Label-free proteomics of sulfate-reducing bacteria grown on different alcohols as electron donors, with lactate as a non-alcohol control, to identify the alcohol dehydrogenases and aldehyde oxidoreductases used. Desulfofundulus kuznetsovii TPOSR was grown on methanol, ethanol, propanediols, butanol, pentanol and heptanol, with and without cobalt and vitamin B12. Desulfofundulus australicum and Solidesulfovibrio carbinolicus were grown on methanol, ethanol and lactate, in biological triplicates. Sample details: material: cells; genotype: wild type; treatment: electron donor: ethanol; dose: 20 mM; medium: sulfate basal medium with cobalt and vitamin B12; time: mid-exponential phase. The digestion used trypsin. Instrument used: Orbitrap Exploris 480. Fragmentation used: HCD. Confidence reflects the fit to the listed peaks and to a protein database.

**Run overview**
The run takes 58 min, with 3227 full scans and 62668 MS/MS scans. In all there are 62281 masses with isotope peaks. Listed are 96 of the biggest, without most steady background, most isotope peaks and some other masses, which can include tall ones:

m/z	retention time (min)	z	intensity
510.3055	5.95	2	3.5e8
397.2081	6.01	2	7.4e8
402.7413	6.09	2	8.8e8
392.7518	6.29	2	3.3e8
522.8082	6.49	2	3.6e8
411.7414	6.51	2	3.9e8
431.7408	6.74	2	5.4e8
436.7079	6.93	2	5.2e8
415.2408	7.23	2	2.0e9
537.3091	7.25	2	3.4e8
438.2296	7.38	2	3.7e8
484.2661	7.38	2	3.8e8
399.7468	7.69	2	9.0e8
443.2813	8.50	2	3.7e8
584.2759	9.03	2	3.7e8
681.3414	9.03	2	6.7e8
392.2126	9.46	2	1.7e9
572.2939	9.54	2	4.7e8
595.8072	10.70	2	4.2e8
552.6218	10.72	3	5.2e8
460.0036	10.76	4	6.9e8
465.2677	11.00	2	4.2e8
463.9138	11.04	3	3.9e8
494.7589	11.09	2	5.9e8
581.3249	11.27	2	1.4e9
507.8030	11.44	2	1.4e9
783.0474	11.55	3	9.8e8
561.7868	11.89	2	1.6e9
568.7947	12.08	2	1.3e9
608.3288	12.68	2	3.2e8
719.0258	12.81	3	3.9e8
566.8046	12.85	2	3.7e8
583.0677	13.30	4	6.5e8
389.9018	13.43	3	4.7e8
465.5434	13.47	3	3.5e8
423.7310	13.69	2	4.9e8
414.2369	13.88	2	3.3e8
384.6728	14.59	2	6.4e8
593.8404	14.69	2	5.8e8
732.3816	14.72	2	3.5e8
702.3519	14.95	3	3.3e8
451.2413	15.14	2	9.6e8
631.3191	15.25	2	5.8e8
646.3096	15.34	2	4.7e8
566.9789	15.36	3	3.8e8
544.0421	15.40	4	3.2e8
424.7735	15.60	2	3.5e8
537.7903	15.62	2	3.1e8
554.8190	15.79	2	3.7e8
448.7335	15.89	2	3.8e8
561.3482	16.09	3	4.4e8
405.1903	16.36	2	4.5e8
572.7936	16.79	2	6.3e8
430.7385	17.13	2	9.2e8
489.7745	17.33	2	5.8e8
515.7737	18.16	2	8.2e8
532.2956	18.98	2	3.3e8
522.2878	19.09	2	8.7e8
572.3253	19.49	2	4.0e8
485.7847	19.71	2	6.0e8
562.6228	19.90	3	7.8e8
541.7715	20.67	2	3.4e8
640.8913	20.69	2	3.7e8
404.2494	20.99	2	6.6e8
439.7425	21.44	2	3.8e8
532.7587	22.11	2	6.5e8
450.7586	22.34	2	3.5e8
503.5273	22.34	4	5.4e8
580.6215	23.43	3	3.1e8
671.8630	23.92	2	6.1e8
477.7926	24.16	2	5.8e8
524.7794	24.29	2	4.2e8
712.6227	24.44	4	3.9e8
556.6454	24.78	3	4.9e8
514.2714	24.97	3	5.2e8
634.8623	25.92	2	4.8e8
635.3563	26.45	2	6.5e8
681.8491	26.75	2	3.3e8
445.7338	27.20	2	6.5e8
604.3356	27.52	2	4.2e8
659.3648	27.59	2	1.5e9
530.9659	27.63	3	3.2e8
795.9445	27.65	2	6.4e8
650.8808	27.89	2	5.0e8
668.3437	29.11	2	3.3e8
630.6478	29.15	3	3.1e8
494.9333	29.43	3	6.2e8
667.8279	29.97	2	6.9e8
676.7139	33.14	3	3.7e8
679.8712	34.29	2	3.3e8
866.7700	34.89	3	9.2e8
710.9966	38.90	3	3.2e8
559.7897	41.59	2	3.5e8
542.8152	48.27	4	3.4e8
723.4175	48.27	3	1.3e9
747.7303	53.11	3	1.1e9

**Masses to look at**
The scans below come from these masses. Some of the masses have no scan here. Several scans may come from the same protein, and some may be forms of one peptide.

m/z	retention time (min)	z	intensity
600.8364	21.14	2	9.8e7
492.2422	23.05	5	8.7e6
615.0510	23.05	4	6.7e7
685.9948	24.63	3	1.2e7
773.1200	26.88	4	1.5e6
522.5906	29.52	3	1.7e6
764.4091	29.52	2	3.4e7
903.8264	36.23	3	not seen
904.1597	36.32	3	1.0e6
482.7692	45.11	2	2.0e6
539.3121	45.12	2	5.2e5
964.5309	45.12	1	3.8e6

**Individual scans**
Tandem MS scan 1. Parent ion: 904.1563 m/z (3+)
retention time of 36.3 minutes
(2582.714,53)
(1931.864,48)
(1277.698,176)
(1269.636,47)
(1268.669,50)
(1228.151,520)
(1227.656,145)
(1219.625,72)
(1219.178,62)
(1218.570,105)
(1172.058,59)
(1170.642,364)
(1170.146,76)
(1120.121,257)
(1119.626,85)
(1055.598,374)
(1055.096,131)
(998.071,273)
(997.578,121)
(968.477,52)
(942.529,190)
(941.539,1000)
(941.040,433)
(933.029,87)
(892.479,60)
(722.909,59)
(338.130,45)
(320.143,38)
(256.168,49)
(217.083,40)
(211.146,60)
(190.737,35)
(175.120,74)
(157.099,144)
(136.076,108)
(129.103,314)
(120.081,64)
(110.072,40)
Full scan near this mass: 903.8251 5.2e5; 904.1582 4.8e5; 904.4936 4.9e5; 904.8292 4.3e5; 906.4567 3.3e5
Top candidate: GVVDTEDLPLNISRETLQEN(deam)VVLR (prob. 50%); else GVVDTEDLPLN(deam)ISRETLQENVVLR (prob. 15%); else GVVDTEDLPLNISRETLQ(deam)ENVVLR (prob. 10%)
What each peak is, taking the likeliest candidate: 175.120 -> y1 +R | 722.909 -> y12(2+) | 941.539 -> y16(2+) | 998.071 -> y17(2+) +L | 1055.598 -> y18(2+) +D | 1120.121 -> y19(2+) +E | 1170.642 -> y20(2+) +T | 1228.151 -> y21(2+) +D | 1277.698 -> y22(2+) +V | 157.099 -> b2 +GV | 256.168 -> b3 +V | 1268.669 -> b23(2+) | 933.029 -> y16-NH3(2+) | 1219.625 -> y21-NH3(2+) | 129.103 -> a2 | 211.146 -> internal-LP | 217.083 -> internal-DT

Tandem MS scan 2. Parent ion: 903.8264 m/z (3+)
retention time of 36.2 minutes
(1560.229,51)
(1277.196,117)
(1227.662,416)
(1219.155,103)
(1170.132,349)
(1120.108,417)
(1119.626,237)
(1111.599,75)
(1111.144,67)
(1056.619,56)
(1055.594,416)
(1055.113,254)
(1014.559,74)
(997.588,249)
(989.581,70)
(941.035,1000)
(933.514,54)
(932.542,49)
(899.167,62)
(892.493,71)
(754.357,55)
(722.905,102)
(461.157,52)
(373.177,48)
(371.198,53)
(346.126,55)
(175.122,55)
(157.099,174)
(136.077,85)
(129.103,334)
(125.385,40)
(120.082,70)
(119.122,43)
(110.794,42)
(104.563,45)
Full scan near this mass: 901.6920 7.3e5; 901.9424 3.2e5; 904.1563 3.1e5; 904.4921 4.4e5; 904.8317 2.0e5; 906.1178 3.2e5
Top candidate: GVVDTEDLPLNISRETLQENVVLR (prob. 90%)
What each peak is: 175.122 -> y1 +R | 941.035 -> y16(2+) | 997.588 -> y17(2+) +L | 1055.113 -> y18(2+) +D | 1119.626 -> y19(2+) +E | 1170.132 -> y20(2+) +T | 1227.662 -> y21(2+) +D | 1277.196 -> y22(2+) +V | 157.099 -> b2 +GV | 371.198 -> b4 +VD | 932.542 -> y16-NH3(2+) | 1219.155 -> y21-NH3(2+) | 129.103 -> a2 | 346.126 -> internal-DTE | 461.157 -> internal-DTED

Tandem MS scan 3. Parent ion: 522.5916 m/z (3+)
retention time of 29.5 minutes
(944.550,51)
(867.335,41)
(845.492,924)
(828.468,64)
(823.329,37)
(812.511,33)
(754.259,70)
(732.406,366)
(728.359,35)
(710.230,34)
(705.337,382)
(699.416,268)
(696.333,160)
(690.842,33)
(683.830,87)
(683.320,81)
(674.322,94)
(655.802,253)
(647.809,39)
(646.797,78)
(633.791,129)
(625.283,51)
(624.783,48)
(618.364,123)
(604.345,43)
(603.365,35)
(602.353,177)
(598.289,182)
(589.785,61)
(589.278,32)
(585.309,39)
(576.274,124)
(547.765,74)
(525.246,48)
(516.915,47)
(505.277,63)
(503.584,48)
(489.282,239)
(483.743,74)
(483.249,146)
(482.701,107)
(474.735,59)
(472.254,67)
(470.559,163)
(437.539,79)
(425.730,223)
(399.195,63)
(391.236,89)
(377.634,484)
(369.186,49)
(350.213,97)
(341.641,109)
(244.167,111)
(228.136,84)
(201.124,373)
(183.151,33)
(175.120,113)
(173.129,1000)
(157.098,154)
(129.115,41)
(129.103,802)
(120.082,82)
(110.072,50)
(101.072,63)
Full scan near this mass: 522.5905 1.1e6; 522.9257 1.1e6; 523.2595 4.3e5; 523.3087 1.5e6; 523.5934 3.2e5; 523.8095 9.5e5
Compared with scan 2, the neutral mass is about 1143.70 Da lighter. The peaks in common include that scan's b2 and y1. Shifted by that mass, divided by the ion's charge: scan 2's y18(2+) to 483.249 (y8(2+) here), y19(2+) to 547.765 (y9(2+) here), y20(2+) to 598.289 (y10(2+) here), y21(2+) to 655.802 (y11(2+) here), y22(2+) to 705.337 (y12(2+) here).
Top candidate: GVVDTEDLPLNISR with a calcium ion in place of two protons (+37.947 Da) (unlocalised) (prob. 90%)
What each peak is: 175.120 -> y1 +R | 489.282 -> y4 +NIS | 699.416 -> y6 +PL | 350.213 -> y6(2+) | 812.511 -> y7 +L | 483.249 -> y8(2+) +D(ca) | 547.765 -> y9(2+) +E | 598.289 -> y10(2+) +T | 655.802 -> y11(2+) +D | 437.539 -> y11(3+) | 705.337 -> y12(2+) +V | 470.559 -> y12(3+) | 503.584 -> y13(3+) +V | 157.098 -> b2 +GV | 754.259 -> b7 | 867.335 -> b8 +L | 472.254 -> y4-NH3 | 474.735 -> y8-NH3(2+) | 589.278 -> y10-H2O(2+) | 589.785 -> y10-NH3(2+) | 646.797 -> y11-H2O(2+) | 696.333 -> y12-H2O(2+) | 129.103 -> a2 | 516.915 -> parent-NH3(3+) | 129.115 -> immonium R

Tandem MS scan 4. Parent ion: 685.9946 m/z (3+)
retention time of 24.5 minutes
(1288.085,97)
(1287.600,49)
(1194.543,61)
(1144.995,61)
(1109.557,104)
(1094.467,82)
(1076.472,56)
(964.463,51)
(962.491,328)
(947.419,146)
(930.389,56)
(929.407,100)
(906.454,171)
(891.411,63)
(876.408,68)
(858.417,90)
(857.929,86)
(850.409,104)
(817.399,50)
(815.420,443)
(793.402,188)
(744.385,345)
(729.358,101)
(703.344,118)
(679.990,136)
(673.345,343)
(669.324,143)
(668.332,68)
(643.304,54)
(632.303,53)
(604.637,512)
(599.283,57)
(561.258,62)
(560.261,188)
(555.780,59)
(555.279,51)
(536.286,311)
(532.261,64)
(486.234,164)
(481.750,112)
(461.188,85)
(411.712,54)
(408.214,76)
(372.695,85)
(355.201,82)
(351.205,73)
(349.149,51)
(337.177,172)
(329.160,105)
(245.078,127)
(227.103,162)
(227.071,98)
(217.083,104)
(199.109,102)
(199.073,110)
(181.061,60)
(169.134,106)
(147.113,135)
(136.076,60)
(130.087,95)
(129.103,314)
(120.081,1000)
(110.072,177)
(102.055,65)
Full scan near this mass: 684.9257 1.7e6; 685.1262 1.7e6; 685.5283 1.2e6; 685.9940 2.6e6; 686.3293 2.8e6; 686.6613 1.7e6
Top candidate: EDPEKYNAFFAAHGQGFK (prob. 99%)
What each peak is: 147.113 -> y1 +K | 351.205 -> y3 +GF | 536.286 -> y5 +GQ | 673.345 -> y6 +H | 337.177 -> y6(2+) | 744.385 -> y7 +A | 372.695 -> y7(2+) | 815.420 -> y8 +A | 408.214 -> y8(2+) | 962.491 -> y9 +F | 481.750 -> y9(2+) | 1109.557 -> y10 +F | 555.279 -> y10(2+) | 729.358 -> y13(2+) +YNA | 793.402 -> y14(2+) +K | 857.929 -> y15(2+) +E | 906.454 -> y16(2+) +P | 604.637 -> y16(3+) | 245.078 -> b2 +ED | 947.419 -> b8 | 129.103 -> y1-H2O | 130.087 -> y1-NH3 | 227.071 -> b2-H2O | 929.407 -> b8-H2O | 930.389 -> b8-NH3 | 1076.472 -> b9-H2O | 102.055 -> a1 | 217.083 -> a2 | 679.990 -> parent-H2O(3+) | 199.109 -> internal-PE-CO | 227.103 -> internal-PE | 355.201 -> internal-PEK | 632.303 -> internal-PEKYN | 703.344 -> internal-PEKYNA | 110.072 -> immonium H | 120.081 -> immonium F | 136.076 -> immonium Y | 555.780 -> y10(2+)+i

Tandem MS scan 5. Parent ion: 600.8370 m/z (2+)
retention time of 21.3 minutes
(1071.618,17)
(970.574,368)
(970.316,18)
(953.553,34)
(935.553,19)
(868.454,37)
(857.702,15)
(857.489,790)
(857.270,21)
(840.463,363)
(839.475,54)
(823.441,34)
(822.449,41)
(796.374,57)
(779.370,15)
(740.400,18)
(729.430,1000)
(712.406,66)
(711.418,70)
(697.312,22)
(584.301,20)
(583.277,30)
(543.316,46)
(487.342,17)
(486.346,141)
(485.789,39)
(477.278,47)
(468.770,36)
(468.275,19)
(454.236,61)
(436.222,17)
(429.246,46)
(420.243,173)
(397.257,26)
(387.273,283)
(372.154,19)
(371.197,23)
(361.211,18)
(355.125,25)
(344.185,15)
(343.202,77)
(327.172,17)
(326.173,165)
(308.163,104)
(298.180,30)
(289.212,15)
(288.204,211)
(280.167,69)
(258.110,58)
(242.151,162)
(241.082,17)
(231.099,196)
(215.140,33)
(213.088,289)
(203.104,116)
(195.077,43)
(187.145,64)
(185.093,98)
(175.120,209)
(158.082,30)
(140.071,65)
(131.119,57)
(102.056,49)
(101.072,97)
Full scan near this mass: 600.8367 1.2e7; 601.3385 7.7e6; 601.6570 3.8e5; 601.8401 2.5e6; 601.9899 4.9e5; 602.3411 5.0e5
Top candidate: ETLQENVVLR (prob. 99%)
What each peak is: 175.120 -> y1 +R | 288.204 -> y2 +L | 387.273 -> y3 +V | 486.346 -> y4 +V | 729.430 -> y6 +EN | 857.489 -> y7 +Q | 429.246 -> y7(2+) | 970.574 -> y8 +L | 485.789 -> y8(2+) | 1071.618 -> y9 +T | 231.099 -> b2 +ET | 344.185 -> b3 +L | 711.418 -> y6-H2O | 712.406 -> y6-NH3 | 839.475 -> y7-H2O | 840.463 -> y7-NH3 | 420.243 -> y7-H2O(2+) | 953.553 -> y8-NH3 | 477.278 -> y8-NH3(2+) | 213.088 -> b2-H2O | 326.173 -> b3-H2O | 454.236 -> b4-H2O | 583.277 -> b5-H2O | 697.312 -> b6-H2O | 102.056 -> a1 | 203.104 -> a2 | 187.145 -> internal-TL-CO | 215.140 -> internal-TL | 242.151 -> internal-LQ | 258.110 -> internal-QE | 371.197 -> internal-LQE | 372.154 -> internal-QEN | 101.072 -> immonium Q

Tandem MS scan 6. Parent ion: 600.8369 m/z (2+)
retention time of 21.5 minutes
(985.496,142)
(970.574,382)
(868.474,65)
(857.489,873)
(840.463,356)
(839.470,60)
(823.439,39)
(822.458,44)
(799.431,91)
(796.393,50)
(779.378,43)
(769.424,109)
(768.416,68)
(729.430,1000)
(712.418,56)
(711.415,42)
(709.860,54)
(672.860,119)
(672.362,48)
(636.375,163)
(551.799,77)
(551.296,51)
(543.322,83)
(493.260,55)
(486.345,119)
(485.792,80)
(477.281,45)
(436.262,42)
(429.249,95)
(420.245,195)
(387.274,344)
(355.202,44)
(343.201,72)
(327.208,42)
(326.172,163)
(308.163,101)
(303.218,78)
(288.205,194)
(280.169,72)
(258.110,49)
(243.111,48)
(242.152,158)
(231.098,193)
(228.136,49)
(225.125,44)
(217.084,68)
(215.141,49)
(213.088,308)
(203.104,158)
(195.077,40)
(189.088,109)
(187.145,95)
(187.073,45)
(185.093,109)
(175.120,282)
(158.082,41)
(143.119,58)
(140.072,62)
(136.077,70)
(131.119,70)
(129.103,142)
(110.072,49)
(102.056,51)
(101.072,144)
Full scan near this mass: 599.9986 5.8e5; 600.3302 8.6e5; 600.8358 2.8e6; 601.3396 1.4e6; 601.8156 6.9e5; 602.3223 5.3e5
Same precursor as scan 5 and at about the same time. Recurring here: scan 5's y2, y3, y4, y6, y7, y7(2+), y8 and y8(2+).
Top candidate: ETLQENVVLR (prob. 99%)
What each peak is: 175.120 -> y1 +R | 288.205 -> y2 +L | 387.274 -> y3 +V | 486.345 -> y4 +V | 729.430 -> y6 +EN | 857.489 -> y7 +Q | 429.249 -> y7(2+) | 970.574 -> y8 +L | 485.792 -> y8(2+) | 231.098 -> b2 +ET | 711.415 -> y6-H2O | 840.463 -> y7-NH3 | 420.245 -> y7-H2O(2+) | 477.281 -> y8-NH3(2+) | 213.088 -> b2-H2O | 326.172 -> b3-H2O | 796.393 -> b7-H2O | 102.056 -> a1 | 203.104 -> a2 | 187.145 -> internal-TL-CO | 215.141 -> internal-TL | 242.152 -> internal-LQ | 258.110 -> internal-QE | 343.201 -> internal-TLQ | 101.072 -> immonium Q

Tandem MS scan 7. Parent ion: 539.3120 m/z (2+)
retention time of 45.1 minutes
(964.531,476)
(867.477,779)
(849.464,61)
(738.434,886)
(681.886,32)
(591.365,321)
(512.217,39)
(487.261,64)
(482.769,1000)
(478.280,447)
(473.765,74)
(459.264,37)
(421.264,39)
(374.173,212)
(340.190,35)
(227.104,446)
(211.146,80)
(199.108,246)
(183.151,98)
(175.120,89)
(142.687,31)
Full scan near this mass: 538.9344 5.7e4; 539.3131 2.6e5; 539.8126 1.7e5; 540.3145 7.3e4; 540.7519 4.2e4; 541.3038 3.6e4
Top candidate: IPEFLGFVR (prob. 99%)
What each peak is: 175.120 -> y1 +R | 478.280 -> y4 +GFV | 591.365 -> y5 +L | 738.434 -> y6 +F | 867.477 -> y7 +E | 964.531 -> y8 +P | 482.769 -> y8(2+) | 211.146 -> b2 +IP | 340.190 -> b3 +E | 487.261 -> b4 +F | 849.464 -> y7-H2O | 473.765 -> y8-H2O(2+) | 183.151 -> a2 | 459.264 -> a4 | 199.108 -> internal-PE-CO | 227.104 -> internal-PE | 374.173 -> internal-PEF

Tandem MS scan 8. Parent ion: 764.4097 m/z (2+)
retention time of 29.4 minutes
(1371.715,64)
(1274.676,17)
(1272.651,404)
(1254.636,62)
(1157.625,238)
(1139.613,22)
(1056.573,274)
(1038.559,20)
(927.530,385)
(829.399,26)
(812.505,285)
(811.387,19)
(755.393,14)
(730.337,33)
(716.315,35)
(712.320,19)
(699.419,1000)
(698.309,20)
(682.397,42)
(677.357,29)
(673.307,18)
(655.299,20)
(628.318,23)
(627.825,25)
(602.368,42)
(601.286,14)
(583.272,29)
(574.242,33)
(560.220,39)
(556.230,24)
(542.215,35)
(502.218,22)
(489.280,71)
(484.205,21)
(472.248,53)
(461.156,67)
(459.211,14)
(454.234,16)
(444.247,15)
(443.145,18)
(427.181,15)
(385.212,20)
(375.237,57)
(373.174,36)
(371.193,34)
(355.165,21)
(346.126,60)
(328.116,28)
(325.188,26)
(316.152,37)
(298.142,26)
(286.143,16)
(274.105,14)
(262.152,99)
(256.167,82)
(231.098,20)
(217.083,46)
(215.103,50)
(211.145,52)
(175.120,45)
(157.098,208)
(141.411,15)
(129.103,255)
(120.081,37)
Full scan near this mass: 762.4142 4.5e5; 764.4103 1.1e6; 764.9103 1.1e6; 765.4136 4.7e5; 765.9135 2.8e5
Against scan 3, the neutral mass is about 37.95 Da lighter. Shared peaks include scan 3's b2, y1, y4, y6 and y7. Moved by the same mass: scan 3's b7 to 716.315, b8 to 829.399.
Top candidate: GVVDTEDLPLNISR (prob. 99%)
What each peak is: 175.120 -> y1 +R | 262.152 -> y2 +S | 375.237 -> y3 +I | 489.280 -> y4 +N | 602.368 -> y5 +L | 699.419 -> y6 +P | 812.505 -> y7 +L | 927.530 -> y8 +D | 1056.573 -> y9 +E | 1157.625 -> y10 +T | 1272.651 -> y11 +D | 1371.715 -> y12 +V | 157.098 -> b2 +GV | 256.167 -> b3 +V | 371.193 -> b4 +D | 472.248 -> b5 +T | 601.286 -> b6 +E | 716.315 -> b7 +D | 829.399 -> b8 +L | 682.397 -> y6-NH3 | 1038.559 -> y9-H2O | 1139.613 -> y10-H2O | 1254.636 -> y11-H2O | 627.825 -> y11-H2O(2+) | 628.318 -> y11-NH3(2+) | 677.357 -> y12-H2O(2+) | 454.234 -> b5-H2O | 583.272 -> b6-H2O | 698.309 -> b7-H2O | 811.387 -> b8-H2O | 129.103 -> a2 | 444.247 -> a5 | 211.145 -> internal-LP | 215.103 -> internal-VD | 217.083 -> internal-DT | 231.098 -> internal-TE | 298.142 -> internal-VDT-H2O | 316.152 -> internal-VDT | 325.188 -> internal-PLN | 328.116 -> internal-DTE-H2O | 346.126 -> internal-DTE | 459.211 -> internal-TEDL | 461.156 -> internal-DTED

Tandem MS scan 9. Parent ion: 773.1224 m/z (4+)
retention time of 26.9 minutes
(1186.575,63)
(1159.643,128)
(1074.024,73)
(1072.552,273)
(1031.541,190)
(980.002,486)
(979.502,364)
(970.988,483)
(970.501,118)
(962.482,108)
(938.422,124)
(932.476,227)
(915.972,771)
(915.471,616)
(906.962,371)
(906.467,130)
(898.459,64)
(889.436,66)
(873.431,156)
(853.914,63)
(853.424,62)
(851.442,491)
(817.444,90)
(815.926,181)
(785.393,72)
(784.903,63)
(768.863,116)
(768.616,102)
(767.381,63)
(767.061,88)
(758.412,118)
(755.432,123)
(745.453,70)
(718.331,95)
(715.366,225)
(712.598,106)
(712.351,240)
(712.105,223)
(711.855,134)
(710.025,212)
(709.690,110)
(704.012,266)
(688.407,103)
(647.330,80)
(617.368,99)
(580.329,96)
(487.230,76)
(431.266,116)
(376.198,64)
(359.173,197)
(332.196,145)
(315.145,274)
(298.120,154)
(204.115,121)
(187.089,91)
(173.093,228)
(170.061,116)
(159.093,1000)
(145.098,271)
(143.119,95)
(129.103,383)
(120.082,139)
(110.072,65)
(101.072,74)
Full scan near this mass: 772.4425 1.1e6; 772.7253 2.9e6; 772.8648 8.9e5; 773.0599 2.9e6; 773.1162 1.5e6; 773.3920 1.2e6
Top candidate: EDPEKYNAFFAAHGQGFKLGYGDYAHR via the M+1 peak (prob. 25%)
What each peak is: 718.331 -> y6 | 938.422 -> y8 +GY | 853.424 -> y15(2+) | 873.431 -> y23(3+) | 768.616 -> parent-NH3(4+) | 101.072 -> immonium Q | 110.072 -> immonium H | 120.082 -> immonium F | 768.863 -> parent-NH3(4+)+i

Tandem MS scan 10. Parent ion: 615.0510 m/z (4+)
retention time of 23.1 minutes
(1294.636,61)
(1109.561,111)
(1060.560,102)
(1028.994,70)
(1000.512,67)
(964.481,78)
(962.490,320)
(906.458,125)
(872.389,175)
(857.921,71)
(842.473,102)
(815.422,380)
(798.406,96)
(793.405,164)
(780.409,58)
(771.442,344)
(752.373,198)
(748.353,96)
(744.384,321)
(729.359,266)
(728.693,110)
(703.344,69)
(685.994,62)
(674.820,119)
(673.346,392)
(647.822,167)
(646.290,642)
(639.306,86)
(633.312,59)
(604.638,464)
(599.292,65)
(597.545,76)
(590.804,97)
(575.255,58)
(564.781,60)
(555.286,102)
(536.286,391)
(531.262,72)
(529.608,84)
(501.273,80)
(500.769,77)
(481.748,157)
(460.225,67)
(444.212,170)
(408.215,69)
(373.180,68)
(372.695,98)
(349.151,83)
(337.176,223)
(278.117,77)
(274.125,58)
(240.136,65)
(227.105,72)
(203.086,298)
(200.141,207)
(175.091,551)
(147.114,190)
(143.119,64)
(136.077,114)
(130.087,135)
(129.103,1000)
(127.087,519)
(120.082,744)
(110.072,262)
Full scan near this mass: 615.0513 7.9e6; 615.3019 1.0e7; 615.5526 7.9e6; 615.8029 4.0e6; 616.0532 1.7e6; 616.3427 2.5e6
Relative to scan 4, the neutral mass is about 401.21 Da heavier. Recurring here: scan 4's y9(2+), y10, y10(2+), y13(2+), y14(2+), y15(2+), y16(2+) and y16(3+). Moved by the same mass: scan 4's b2 to 646.290 (b6 here).
Top candidate: AMAKEDPEKYNAFFAAHGQGFK (prob. 99%)
What each peak is: 147.114 -> y1 +K | 240.136 -> y4(2+) +QGF | 536.286 -> y5 +G | 673.346 -> y6 +H | 337.176 -> y6(2+) | 744.384 -> y7 +A | 372.695 -> y7(2+) | 815.422 -> y8 +A | 408.215 -> y8(2+) | 962.490 -> y9 +F | 481.748 -> y9(2+) | 1109.561 -> y10 +F | 555.286 -> y10(2+) | 590.804 -> y11(2+) +A | 1294.636 -> y12 +N | 647.822 -> y12(2+) | 729.359 -> y13(2+) +Y | 793.405 -> y14(2+) +K | 857.921 -> y15(2+) +E | 906.458 -> y16(2+) +P | 604.638 -> y16(3+) | 685.994 -> y18(3+) +ED | 728.693 -> y19(3+) +K | 752.373 -> y20(3+) +A | 203.086 -> b2 +AM | 274.125 -> b3 +A | 531.262 -> b5 +KE | 646.290 -> b6 +D | 872.389 -> b8 +PE | 639.306 -> b11(2+) +KYN | 674.820 -> b12(2+) +A | 748.353 -> b13(2+) +F | 129.103 -> y1-H2O | 130.087 -> y1-NH3 | 175.091 -> a2 | 200.141 -> internal-AK | 227.105 -> internal-PE | 278.117 -> internal-YN | 349.151 -> internal-YNA | 444.212 -> internal-AKED | 460.225 -> internal-MAKE | 703.344 -> internal-PEKYNA | 110.072 -> immonium H | 120.082 -> immonium F | 136.077 -> immonium Y

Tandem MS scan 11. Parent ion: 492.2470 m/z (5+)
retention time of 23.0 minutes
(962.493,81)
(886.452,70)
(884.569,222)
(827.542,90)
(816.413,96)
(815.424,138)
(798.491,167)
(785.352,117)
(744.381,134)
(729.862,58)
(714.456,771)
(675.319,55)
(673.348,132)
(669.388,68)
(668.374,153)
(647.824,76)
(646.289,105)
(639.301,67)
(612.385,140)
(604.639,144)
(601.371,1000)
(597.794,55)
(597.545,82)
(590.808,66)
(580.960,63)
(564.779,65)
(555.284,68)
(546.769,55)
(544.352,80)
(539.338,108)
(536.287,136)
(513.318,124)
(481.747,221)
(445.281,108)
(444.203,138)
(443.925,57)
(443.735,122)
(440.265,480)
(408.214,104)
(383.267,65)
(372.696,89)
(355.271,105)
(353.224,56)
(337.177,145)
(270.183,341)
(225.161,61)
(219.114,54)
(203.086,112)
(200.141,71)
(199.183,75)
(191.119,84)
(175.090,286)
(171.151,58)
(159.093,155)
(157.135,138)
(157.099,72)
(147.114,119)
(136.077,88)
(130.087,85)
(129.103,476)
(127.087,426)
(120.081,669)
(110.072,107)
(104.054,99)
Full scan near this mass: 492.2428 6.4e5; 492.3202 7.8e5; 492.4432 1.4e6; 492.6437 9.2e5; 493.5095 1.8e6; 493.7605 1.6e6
Same neutral mass as scan 10, at another charge and at about the same time. Shared peaks include scan 10's y8, y8(2+), y9, y9(2+), y10(2+), y11(2+), y12(2+) and y16(3+).
Top candidate: AMAKEDPEKYNAFFAAHGQGFK (prob. 90%)
What each peak is: 147.114 -> y1 +K | 536.287 -> y5 | 673.348 -> y6 +H | 337.177 -> y6(2+) | 744.381 -> y7 +A | 372.696 -> y7(2+) | 815.424 -> y8 +A | 408.214 -> y8(2+) | 962.493 -> y9 +F | 481.747 -> y9(2+) | 555.284 -> y10(2+) +F | 590.808 -> y11(2+) +A | 647.824 -> y12(2+) +N | 604.639 -> y16(3+) | 203.086 -> b2 +AM | 646.289 -> b6 | 639.301 -> b11(2+) | 129.103 -> y1-H2O | 130.087 -> y1-NH3 | 546.769 -> y10-NH3(2+) | 175.090 -> a2 | 104.054 -> immonium M | 110.072 -> immonium H | 120.081 -> immonium F | 136.077 -> immonium Y
Probably mixed in: VGIIGVAQVK, charge 2, m/z 492.32; its peaks: 157.099 -> b2 | 270.183 -> b3 | 383.267 -> b4 | 445.281 -> y4 | 544.352 -> y5 | 601.371 -> y6 | 714.456 -> y7 | 827.542 -> y8 | 884.569 -> y9

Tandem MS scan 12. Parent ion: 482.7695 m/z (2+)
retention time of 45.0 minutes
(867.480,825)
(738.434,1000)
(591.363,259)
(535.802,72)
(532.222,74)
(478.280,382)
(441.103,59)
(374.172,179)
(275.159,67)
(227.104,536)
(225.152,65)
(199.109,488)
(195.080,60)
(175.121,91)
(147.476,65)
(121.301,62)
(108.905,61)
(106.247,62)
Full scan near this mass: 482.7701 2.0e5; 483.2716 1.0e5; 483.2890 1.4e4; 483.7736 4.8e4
Compared with scan 7, this peptide measures about 113.09 Da lighter. The two peak together, so the shorter may have broken off the longer in the ion source. Shared peaks include that scan's y1, y4, y5, y6 and y7. Moved by the same mass: that scan's b3 to 227.104 (b2 here), b4 to 374.172 (b3 here).
Top candidate: PEFLGFVR (prob. 99%)
What each peak is: 175.121 -> y1 +R | 478.280 -> y4 +GFV | 591.363 -> y5 +L | 738.434 -> y6 +F | 867.480 -> y7 +E | 227.104 -> b2 +PE | 374.172 -> b3 +F | 199.109 -> a2

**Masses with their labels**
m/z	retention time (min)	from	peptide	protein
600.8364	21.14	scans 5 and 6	ETLQENVVLR	htpG
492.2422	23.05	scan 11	AMAKEDPEKYNAFFAAHGQGFK	htpG
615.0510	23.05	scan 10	AMAKEDPEKYNAFFAAHGQGFK	htpG
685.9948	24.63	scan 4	EDPEKYNAFFAAHGQGFK	htpG
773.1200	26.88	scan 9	EDPEKYNAFFAAHGQGFKLGYGDYAHR via the M+1 peak (only a guess)	htpG, if the peptide is right
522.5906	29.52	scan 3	GVVDTEDLPLNISR + a calcium ion in place of two protons (+37.947 Da) (site open)	htpG
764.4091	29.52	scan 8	GVVDTEDLPLNISR	htpG
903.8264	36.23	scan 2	GVVDTEDLPLNISRETLQENVVLR	htpG
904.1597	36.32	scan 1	GVVDTEDLPLNISRETLQEN(deam)VVLR (only a guess)	htpG, if the peptide is right
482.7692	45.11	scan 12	PEFLGFVR	htpG
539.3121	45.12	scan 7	IPEFLGFVR	htpG
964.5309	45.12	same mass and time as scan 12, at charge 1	PEFLGFVR	htpG

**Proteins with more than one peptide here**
- Scans 2, 3, 4, 5, 6, 7, 8, 10, 11 and 12: 7 peptides of Chaperone protein HtpG (htpG, A0A4P6HHB8, Solidesulfovibrio carbinolicus). These scans cover residues 305-337 and 353-374 of its 639 residues. Scans 1 and 9 may belong here too.